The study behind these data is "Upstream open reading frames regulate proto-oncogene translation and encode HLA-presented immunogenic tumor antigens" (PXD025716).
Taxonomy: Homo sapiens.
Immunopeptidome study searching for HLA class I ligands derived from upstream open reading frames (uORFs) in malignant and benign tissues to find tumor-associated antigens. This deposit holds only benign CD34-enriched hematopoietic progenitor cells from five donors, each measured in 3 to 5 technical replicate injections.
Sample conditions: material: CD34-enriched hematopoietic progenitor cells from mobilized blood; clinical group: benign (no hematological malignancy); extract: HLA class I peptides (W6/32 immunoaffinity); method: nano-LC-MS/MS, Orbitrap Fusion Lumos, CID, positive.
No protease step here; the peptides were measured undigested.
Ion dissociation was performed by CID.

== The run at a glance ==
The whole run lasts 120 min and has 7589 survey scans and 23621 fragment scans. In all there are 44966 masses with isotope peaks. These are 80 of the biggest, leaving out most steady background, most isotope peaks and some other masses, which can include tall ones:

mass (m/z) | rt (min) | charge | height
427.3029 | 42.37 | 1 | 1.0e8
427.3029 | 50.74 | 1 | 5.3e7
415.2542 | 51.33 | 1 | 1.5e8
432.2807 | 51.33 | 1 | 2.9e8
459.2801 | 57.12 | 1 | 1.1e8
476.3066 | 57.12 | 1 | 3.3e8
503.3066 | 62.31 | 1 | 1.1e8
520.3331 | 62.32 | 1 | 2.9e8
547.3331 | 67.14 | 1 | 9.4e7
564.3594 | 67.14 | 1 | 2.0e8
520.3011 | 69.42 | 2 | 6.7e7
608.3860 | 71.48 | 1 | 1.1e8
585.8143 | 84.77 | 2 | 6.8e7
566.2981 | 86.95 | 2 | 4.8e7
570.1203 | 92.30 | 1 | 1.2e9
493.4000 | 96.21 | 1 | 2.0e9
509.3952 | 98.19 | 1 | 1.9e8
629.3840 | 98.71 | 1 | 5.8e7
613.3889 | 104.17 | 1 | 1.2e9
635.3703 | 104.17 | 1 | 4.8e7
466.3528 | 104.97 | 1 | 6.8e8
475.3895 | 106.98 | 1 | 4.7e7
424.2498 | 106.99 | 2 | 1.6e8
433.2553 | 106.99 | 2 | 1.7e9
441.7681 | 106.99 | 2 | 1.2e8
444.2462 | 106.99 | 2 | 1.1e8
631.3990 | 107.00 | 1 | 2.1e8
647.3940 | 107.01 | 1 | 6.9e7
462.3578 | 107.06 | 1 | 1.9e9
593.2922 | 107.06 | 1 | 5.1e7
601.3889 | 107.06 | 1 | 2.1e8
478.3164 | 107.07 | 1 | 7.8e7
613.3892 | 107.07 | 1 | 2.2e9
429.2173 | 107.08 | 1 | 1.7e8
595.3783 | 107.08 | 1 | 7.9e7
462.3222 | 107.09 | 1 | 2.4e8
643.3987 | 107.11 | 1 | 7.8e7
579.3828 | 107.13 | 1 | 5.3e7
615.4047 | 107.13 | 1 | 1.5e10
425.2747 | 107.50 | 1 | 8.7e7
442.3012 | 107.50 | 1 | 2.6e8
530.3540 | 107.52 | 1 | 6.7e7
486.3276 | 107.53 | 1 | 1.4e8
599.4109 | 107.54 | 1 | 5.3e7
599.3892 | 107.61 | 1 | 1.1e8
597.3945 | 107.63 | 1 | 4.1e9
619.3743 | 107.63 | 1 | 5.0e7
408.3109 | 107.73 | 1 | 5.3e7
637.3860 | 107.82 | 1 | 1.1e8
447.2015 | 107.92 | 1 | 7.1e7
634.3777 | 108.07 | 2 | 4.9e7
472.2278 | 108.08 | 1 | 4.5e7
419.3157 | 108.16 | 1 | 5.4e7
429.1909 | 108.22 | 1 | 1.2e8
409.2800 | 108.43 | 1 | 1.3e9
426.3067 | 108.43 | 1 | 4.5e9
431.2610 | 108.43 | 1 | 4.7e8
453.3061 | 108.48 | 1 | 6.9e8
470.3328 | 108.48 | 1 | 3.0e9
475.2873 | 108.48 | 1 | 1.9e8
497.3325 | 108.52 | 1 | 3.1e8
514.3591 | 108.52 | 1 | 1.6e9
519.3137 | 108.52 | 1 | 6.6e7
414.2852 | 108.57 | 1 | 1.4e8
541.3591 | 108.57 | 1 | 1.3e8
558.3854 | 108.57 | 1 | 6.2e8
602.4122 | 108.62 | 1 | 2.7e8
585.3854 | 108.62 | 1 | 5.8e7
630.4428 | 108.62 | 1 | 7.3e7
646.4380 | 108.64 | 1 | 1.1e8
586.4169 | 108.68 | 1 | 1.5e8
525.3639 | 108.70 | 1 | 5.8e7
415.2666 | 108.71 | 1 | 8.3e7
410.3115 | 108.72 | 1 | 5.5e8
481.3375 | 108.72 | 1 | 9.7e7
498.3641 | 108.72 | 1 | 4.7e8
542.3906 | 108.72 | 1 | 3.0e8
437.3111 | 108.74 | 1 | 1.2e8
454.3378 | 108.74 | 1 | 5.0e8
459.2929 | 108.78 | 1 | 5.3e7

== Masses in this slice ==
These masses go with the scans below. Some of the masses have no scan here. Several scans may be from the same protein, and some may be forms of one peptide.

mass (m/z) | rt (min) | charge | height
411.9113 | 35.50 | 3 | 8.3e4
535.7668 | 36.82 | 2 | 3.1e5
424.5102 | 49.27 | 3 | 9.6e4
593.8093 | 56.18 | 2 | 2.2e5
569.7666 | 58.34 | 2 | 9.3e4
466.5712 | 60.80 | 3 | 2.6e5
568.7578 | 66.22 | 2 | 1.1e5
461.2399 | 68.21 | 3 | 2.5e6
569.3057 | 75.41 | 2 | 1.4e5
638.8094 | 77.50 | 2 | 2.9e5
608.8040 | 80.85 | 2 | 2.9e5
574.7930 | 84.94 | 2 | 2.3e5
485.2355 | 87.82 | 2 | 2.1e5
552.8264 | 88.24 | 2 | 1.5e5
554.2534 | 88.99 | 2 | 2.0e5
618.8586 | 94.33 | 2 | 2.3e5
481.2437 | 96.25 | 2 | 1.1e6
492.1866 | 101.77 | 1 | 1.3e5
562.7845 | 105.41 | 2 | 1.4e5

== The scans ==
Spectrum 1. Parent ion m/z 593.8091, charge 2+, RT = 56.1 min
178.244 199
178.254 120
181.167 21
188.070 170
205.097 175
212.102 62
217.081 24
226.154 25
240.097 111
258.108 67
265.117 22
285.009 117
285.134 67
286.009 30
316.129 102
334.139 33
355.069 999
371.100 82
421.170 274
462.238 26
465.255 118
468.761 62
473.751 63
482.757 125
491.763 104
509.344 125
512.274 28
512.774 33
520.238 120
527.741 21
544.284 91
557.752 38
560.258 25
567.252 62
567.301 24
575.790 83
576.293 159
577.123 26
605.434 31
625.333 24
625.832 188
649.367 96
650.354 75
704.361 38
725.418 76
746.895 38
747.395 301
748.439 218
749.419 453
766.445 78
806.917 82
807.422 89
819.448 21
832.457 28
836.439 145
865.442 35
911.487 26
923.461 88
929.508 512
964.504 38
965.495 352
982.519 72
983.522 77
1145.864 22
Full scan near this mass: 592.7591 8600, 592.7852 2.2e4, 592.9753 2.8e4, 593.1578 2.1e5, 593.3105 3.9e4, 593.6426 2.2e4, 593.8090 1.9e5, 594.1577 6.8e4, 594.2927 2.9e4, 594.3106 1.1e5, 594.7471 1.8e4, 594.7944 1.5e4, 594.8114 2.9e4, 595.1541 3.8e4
What each peak is: y1+ = 205.10, y2+ = 334.14, y3+ = 421.17, y4+ = 520.24, y6+ = 704.36, y7+ = 832.46, y8+ = 929.51, y8++ = 465.26, b2+ = 258.11, b7+ = 766.45, b9+ = 982.52, b9++ = 491.76, y2-H2O+ = 316.13, b2-H2O+ = 240.10, b6-H2O+ = 649.37, b6-NH3+ = 650.35, b7-H2O+ = 748.44, b7-NH3+ = 749.42, b9-H2O+ = 964.50, b9-NH3+ = 965.50, b9-H2O++ = 482.76, internal-SE = 217.08, internal-PK = 226.15, internal-PKALV = 509.34, b9+ iso1 = 983.52
Rank 1: QEPKALVSEW, 99%

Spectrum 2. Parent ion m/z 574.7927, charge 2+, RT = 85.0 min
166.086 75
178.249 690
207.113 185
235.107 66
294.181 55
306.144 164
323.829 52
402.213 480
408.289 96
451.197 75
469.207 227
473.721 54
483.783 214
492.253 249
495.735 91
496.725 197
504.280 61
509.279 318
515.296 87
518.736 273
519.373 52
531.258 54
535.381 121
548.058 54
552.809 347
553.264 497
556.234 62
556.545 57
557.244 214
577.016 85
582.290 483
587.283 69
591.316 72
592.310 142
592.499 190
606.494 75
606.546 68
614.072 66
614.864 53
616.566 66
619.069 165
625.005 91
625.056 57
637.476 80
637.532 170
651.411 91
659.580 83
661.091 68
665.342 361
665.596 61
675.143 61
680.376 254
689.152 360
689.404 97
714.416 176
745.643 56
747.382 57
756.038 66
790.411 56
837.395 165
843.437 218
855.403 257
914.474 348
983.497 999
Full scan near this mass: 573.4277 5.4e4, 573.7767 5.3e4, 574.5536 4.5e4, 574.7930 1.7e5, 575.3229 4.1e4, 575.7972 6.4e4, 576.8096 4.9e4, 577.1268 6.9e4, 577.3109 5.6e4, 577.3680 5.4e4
What each peak is: y1+ = 166.09, y2+ = 294.18, y5+ = 680.38, y6+ = 843.44, y7+ = 914.47, b2+ = 235.11, b3+ = 306.14, b4+ = 469.21, b5+ = 582.29, b7+ = 855.40, b8+ = 983.50, b8++ = 492.25, b4-H2O+ = 451.20, b7-H2O+ = 837.40, a2+ = 207.11, internal-SWK = 402.21, internal-ISWK = 515.30
Rank 1: SFAYISWKF, 99%

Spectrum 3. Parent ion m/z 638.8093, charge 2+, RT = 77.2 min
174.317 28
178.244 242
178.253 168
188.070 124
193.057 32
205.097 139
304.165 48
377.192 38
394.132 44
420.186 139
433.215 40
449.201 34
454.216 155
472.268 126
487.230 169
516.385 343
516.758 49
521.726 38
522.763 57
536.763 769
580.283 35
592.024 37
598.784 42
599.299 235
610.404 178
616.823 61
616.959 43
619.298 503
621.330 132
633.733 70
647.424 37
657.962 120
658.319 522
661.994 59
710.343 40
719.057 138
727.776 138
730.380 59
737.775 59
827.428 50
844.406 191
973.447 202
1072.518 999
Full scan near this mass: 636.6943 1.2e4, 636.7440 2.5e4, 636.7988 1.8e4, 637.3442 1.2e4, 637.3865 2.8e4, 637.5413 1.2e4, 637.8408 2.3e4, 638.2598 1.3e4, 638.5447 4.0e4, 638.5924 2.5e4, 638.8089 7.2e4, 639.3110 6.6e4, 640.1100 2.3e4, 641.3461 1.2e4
What each peak is: y1+ = 205.10, y2+ = 304.17, y5+ = 658.32, b3+ = 433.22, b4+ = 619.30, b6+ = 844.41, b7+ = 973.45, b7++ = 487.23, b8+ = 1072.52, b8++ = 536.76
Rank 1: REFWPQEVW, 99%

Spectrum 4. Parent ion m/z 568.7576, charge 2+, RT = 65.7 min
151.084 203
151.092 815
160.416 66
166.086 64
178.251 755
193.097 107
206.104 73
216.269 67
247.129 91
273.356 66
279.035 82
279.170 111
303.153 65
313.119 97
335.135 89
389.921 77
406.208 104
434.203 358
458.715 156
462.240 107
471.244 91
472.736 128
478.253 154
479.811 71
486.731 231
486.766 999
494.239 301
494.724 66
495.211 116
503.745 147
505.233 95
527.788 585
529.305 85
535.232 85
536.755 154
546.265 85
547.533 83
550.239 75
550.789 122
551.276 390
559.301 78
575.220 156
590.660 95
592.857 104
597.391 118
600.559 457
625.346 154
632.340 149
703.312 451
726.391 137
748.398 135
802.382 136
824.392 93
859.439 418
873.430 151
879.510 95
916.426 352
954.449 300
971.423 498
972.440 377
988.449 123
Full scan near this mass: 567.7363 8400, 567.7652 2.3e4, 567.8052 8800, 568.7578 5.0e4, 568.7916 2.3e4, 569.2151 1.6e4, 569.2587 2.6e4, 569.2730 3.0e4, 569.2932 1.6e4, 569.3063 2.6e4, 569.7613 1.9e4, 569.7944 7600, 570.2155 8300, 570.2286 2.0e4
What each peak is: y1+ = 166.09, y2+ = 313.12, y4+ = 575.22, y5+ = 703.31, y6+ = 802.38, y7+ = 916.43, y7++ = 458.72, b3+ = 335.14, b4+ = 434.20, b7+ = 824.39, b8+ = 971.42, a2+ = 193.10, a4+ = 406.21, prec-CH4SO++ = 536.76
Rank 1: GYNVKFDM(ox)F, 99%

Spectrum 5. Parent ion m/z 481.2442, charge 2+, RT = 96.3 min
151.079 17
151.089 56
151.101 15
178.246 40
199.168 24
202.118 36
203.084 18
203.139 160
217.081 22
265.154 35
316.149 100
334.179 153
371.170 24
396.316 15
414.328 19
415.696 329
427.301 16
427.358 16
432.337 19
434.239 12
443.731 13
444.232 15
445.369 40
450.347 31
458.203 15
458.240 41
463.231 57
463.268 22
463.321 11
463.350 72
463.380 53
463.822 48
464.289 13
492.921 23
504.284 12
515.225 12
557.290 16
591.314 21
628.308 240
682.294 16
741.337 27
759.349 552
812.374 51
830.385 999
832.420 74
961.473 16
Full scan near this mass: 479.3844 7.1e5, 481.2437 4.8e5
What each peak is: y2+ = 203.14, y3+ = 334.18, y5+ = 504.28, y6+ = 591.31, b3+ = 371.17, b4+ = 458.20, b5+ = 515.23, b6+ = 628.31, b7+ = 759.35, b8+ = 830.39, b7-H2O+ = 741.34, b8-H2O+ = 812.37, prec+ = 961.47, internal-MA = 203.08
Rank 1: SPWSGLMAL, 99%

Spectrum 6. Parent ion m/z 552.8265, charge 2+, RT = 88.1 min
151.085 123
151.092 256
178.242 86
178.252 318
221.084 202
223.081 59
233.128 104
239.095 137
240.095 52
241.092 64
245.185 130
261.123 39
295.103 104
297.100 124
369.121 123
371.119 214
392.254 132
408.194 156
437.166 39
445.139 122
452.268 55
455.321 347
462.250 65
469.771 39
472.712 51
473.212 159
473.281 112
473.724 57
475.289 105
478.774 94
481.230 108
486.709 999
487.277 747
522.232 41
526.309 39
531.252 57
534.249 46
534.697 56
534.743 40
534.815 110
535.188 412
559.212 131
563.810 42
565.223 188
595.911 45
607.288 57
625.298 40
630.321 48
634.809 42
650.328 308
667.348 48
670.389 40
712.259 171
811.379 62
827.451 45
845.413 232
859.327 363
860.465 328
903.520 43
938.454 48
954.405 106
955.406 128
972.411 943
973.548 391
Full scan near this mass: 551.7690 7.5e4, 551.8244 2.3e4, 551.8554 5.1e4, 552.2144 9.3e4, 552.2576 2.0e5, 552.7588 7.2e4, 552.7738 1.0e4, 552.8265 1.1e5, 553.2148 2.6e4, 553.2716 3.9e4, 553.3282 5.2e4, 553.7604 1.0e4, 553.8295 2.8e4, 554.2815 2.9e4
What each peak is: y2+ = 245.19, y4+ = 455.32, b3+ = 462.25, b5+ = 650.33, b7+ = 860.47, b8+ = 973.55, b8++ = 487.28, internal-WFST = 522.23
Rank 1: KWFSTPLLL, 90%
Apparently also in the isolation window: SYADQM(ox)FLL, 2+, precursor 552.26. Ions: y3+ = 392.25, b4+ = 437.17, b5+ = 565.22, y5+ = 667.35, b6+ = 712.26, b7+ = 859.33, b8+ = 972.41

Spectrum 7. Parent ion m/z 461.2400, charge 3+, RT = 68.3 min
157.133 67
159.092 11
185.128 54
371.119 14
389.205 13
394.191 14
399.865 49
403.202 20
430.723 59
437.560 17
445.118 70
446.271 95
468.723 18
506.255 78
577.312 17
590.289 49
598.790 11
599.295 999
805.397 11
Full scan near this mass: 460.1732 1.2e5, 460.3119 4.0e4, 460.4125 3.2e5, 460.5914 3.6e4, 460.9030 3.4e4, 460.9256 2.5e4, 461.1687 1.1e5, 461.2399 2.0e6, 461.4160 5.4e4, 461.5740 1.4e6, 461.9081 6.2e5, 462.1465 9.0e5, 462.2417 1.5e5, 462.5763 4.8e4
What each peak is: y4+ = 446.27, y5+ = 577.31, y8++ = 506.26, y9++ = 599.30, y9+++ = 399.87, y10+++ = 437.56, b2+ = 185.13, b6+ = 805.40, b6++ = 403.20, b7++ = 468.72, y9-H2O++ = 590.29, a2+ = 157.13, immonium W = 159.09
Rank 1: ALWDRYMGTLR, 90%

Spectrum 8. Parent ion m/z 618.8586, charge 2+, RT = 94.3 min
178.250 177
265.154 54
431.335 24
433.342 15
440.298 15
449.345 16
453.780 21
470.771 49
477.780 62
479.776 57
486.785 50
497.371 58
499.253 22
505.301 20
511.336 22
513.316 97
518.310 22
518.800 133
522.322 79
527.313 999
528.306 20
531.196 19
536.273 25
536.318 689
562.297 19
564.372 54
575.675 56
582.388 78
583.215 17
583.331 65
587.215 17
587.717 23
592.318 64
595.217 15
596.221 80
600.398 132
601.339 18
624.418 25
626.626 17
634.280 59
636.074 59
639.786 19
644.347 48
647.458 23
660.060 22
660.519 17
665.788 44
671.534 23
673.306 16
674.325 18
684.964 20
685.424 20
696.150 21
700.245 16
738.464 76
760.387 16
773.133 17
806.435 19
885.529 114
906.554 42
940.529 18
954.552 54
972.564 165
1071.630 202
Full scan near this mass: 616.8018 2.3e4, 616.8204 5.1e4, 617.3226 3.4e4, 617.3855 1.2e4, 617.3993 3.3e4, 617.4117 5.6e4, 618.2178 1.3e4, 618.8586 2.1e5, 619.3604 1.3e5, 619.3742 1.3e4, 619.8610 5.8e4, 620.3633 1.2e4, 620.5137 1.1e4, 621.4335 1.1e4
What each peak is: y2+ = 265.15, y4+ = 499.25, b4+ = 440.30, b5+ = 511.34, b6+ = 624.42, b7+ = 738.46, b8+ = 885.53, b9+ = 972.56, b9++ = 486.79, b10+ = 1071.63, b10++ = 536.32, b9-H2O+ = 954.55, b9-H2O++ = 477.78, b10-H2O++ = 527.31
Rank 1: RLGLALNFSVF, 99%

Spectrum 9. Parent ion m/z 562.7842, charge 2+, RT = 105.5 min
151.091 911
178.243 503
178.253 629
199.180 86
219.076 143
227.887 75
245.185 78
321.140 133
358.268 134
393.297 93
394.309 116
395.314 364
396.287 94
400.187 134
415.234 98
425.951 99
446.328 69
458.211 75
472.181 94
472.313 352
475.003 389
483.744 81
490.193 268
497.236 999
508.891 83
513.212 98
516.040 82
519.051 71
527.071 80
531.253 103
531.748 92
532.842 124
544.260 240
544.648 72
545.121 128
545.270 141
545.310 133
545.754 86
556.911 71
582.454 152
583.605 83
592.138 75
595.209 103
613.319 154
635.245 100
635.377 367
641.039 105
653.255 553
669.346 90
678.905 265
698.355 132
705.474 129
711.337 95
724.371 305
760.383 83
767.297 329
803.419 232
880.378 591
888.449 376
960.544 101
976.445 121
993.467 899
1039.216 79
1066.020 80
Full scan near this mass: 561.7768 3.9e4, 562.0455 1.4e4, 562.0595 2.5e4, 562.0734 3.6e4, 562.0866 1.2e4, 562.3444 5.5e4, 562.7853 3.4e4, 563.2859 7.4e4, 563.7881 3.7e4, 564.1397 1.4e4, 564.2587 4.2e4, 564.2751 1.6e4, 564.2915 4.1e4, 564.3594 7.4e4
What each peak is: y2+ = 245.19, y3+ = 358.27, y4+ = 472.31, y5+ = 635.38, b4+ = 490.19, b5+ = 653.26, b6+ = 767.30, b7+ = 880.38, b8+ = 993.47, b4-H2O+ = 472.18, b5-H2O+ = 635.25, b8-NH3+ = 976.45
Rank 1: SESWYNLLL, 99%

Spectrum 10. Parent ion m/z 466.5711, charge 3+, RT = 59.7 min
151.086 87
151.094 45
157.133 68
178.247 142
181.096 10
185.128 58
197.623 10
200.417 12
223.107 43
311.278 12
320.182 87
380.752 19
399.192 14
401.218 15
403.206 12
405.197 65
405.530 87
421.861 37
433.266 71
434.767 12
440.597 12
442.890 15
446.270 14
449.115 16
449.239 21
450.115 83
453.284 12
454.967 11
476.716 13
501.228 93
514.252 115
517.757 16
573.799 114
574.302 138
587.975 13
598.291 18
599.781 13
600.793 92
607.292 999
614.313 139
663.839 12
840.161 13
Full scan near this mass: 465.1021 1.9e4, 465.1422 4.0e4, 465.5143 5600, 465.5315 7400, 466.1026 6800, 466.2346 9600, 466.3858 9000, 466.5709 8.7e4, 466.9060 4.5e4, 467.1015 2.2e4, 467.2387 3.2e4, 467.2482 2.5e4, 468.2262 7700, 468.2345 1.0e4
Compared with scan 7, this peptide measures about 15.99 Da heavier. Shared peaks include that scan's b2+, b6++ and y4+. Moved by the same mass, divided by the ion's charge: scan 7's b7++ to 476.72, y8++ to 514.25, y9++ to 607.29, y9+++ to 405.20, y10+++ to 442.89.
What each peak is: y4+ = 446.27, y8++ = 514.25, y9++ = 607.29, y9+++ = 405.20, y10++ = 663.84, y10+++ = 442.89, b2+ = 185.13, b6++ = 403.21, b7++ = 476.72, y9-H2O++ = 598.29, a2+ = 157.13, y9+++ iso1 = 405.53
Rank 1: ALWDRYM(ox)GTLR, 99%

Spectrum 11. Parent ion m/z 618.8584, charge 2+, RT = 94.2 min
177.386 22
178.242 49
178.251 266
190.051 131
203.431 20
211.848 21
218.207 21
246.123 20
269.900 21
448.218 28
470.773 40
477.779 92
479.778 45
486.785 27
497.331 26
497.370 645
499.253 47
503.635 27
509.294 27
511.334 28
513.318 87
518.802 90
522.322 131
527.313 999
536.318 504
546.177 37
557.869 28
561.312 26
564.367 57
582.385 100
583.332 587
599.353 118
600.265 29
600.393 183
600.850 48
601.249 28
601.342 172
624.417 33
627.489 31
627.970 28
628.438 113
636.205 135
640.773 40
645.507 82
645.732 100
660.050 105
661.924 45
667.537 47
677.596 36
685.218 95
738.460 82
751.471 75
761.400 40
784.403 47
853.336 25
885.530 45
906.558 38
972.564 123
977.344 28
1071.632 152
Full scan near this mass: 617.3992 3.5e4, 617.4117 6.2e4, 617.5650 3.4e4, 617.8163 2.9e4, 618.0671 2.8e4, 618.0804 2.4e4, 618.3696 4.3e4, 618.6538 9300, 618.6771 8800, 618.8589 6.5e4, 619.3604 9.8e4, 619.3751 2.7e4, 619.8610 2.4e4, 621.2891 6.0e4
Same precursor as scan 8 and at about the same time. Shared peaks include that scan's b6+, b7+, b8+, b9+, b9++, b10+, b10++ and y4+.
What each peak is: y4+ = 499.25, b5+ = 511.33, b6+ = 624.42, b7+ = 738.46, b8+ = 885.53, b9+ = 972.56, b9++ = 486.79, b10+ = 1071.63, b10++ = 536.32, b9-H2O++ = 477.78, b10-H2O++ = 527.31, internal-NFSV = 448.22
Rank 1: RLGLALNFSVF, 99%

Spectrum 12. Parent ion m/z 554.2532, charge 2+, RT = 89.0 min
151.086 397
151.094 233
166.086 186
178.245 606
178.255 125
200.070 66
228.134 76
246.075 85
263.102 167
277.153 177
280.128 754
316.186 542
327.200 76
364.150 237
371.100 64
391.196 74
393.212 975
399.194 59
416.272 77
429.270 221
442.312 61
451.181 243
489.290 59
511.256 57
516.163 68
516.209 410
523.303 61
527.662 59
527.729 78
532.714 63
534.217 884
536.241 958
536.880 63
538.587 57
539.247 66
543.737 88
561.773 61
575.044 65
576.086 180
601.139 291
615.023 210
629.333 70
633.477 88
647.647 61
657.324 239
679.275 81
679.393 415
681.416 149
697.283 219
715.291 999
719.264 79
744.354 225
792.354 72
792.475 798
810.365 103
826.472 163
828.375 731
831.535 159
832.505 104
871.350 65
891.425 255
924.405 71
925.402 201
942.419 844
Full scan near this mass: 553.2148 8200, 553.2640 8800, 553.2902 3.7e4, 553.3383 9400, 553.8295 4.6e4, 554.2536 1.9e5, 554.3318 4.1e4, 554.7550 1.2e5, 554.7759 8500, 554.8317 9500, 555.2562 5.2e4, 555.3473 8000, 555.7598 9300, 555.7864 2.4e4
What each peak is: y1+ = 166.09, y2+ = 280.13, y3+ = 393.21, y5+ = 657.32, y6+ = 744.35, y7+ = 891.43, b3+ = 364.15, b4+ = 451.18, b6+ = 715.29, b7+ = 828.38, b8+ = 942.42, y2-NH3+ = 263.10, y4-NH3+ = 539.25, b5-H2O+ = 534.22, b6-H2O+ = 697.28, b7-H2O+ = 810.37, b8-H2O+ = 924.41, internal-LN = 228.13, internal-YL = 277.15, internal-YLN = 391.20
Rank 1: SEFSTYLNF, 99%

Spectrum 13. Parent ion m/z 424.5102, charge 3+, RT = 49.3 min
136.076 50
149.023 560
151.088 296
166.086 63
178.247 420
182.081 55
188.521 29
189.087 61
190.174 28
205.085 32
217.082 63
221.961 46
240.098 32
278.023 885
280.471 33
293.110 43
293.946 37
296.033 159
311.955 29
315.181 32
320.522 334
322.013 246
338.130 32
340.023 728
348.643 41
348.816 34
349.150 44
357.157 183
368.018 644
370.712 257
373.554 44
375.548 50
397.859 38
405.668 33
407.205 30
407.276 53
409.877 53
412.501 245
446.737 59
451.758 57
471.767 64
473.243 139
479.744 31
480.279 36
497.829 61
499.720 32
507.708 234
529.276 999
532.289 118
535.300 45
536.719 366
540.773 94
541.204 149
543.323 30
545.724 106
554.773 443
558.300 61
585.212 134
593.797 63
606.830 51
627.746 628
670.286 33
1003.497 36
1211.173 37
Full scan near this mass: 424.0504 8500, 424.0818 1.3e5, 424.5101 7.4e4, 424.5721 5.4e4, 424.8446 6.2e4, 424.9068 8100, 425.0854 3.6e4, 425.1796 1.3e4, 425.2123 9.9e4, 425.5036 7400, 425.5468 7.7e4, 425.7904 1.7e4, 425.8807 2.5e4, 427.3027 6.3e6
What each peak is: y1+ = 182.08, y4+ = 585.21, y4++ = 293.11, y5++ = 357.16, y7++ = 507.71, b8++ = 545.72, y5-NH3++ = 348.64, y6-H2O++ = 405.67, b2-H2O+ = 240.10, b4-H2O+ = 541.20, b5-NH3+ = 670.29, b8-H2O++ = 536.72, immonium Y = 136.08
Rank 1: QEWDKYCHY, 90%

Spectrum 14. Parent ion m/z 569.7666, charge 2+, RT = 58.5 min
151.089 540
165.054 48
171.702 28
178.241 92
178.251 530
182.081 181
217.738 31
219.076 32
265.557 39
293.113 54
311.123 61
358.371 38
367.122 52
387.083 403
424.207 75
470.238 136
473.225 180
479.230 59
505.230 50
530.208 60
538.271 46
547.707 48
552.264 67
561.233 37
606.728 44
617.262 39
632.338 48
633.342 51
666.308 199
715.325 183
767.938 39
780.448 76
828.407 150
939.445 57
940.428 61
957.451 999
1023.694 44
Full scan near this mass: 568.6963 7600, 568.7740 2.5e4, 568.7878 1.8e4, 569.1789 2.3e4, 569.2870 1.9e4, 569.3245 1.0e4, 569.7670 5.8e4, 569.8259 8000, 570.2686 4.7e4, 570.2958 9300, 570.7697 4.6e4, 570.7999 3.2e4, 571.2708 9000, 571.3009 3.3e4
What each peak is: y1+ = 182.08, y2+ = 311.12, y3+ = 424.21, y4+ = 552.26, y5+ = 666.31, b4+ = 473.23, b6+ = 715.33, b7+ = 828.41, b8+ = 957.45, y2-H2O+ = 293.11, b8-H2O+ = 939.45, b8-NH3+ = 940.43
Rank 1: TELENQLEY, 99%

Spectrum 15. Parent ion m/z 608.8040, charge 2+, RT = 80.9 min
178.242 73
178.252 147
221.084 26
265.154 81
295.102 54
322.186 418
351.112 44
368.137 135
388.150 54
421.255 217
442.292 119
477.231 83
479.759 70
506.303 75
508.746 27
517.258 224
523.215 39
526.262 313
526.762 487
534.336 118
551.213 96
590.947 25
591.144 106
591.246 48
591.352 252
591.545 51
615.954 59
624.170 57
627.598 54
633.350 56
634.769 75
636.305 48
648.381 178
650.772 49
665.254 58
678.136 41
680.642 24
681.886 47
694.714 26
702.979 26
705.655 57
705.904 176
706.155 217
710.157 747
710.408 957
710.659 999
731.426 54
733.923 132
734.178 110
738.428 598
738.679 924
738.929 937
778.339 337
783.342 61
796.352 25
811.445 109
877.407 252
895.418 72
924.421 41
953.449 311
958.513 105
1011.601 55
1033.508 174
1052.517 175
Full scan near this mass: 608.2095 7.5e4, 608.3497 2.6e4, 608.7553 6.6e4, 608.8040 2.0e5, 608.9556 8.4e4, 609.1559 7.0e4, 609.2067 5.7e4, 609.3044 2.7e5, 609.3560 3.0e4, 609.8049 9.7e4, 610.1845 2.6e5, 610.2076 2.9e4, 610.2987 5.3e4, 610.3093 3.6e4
What each peak is: y2+ = 322.19, y3+ = 421.26, y4+ = 534.34, y5+ = 648.38, y6+ = 811.45, y7+ = 958.51, y7++ = 479.76, b6+ = 796.35, b7+ = 895.42, b8++ = 526.26, b3-H2O+ = 388.15, b4-H2O+ = 551.21, b5-H2O+ = 665.25, b6-H2O+ = 778.34, b7-H2O+ = 877.41, b8-H2O+ = 1033.51, b8-H2O++ = 517.26
Rank 1: EEFYNLVRF, 99%

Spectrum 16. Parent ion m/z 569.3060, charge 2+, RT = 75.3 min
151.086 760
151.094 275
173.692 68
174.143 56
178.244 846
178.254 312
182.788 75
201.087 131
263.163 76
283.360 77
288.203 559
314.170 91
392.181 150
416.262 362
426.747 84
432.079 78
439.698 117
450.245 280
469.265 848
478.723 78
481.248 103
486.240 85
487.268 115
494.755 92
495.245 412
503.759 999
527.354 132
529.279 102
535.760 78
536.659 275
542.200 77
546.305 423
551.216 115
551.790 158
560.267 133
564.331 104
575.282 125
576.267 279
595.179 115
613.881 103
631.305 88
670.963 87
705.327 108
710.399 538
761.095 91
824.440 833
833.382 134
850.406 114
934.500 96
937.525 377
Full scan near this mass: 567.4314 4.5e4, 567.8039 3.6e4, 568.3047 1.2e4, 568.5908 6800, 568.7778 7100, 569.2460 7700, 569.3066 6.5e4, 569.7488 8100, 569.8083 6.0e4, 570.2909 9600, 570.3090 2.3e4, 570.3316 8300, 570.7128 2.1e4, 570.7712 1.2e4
What each peak is: y2+ = 288.20, y3+ = 416.26, y5+ = 710.40, y6+ = 824.44, y7+ = 937.53, y7++ = 469.27, b2+ = 201.09, b3+ = 314.17, b5+ = 575.28, b7+ = 850.41, b8++ = 503.76, y4-NH3+ = 546.31, b6-NH3+ = 705.33, b7-NH3+ = 833.38, b8-H2O++ = 494.76, b8-NH3++ = 495.25
Rank 1: AELNFFQRI, 99%

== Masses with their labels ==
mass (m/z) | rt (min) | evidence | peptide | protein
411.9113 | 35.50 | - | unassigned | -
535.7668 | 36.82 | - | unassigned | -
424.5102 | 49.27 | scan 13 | QEWDKYCHY | FDFT1
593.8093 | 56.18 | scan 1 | QEPKALVSEW | DDB1
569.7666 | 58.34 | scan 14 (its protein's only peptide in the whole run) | TELENQLEY | TAOK3 (rests on one peptide)
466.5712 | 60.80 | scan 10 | ALWDRYM(ox)GTLR | FIBP
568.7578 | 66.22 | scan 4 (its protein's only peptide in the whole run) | GYNVKFDM(ox)F | GPX4 (rests on one peptide)
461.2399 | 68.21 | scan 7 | ALWDRYMGTLR | FIBP
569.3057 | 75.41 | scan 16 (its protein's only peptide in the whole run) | AELNFFQRI | RHOT1 (rests on one peptide)
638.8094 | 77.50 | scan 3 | REFWPQEVW | FDFT1
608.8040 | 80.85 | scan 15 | EEFYNLVRF | FDFT1
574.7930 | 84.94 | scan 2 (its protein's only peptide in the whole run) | SFAYISWKF | NGLY1 (rests on one peptide)
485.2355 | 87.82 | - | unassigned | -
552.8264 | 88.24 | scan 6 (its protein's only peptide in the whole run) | KWFSTPLLL | UGGT1 (rests on one peptide)
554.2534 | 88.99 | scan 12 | SEFSTYLNF | CSNK1E
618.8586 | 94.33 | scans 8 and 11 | RLGLALNFSVF | YWHAH (or a close relative)
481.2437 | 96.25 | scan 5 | SPWSGLMAL | STT3B
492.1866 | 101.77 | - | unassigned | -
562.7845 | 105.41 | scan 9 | SESWYNLLL | DDB1

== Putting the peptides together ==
- Scans 1 and 9: 2 peptides of DNA damage-binding protein 1 (DDB1, Q16531). These scans cover residues 481-490 and 1044-1052 of its 1140 residues.
- Scans 3, 13 and 15: 3 peptides of Squalene synthase (FDFT1, P37268). These scans cover residues 11-19, 166-174 and 228-236 of its 417 residues.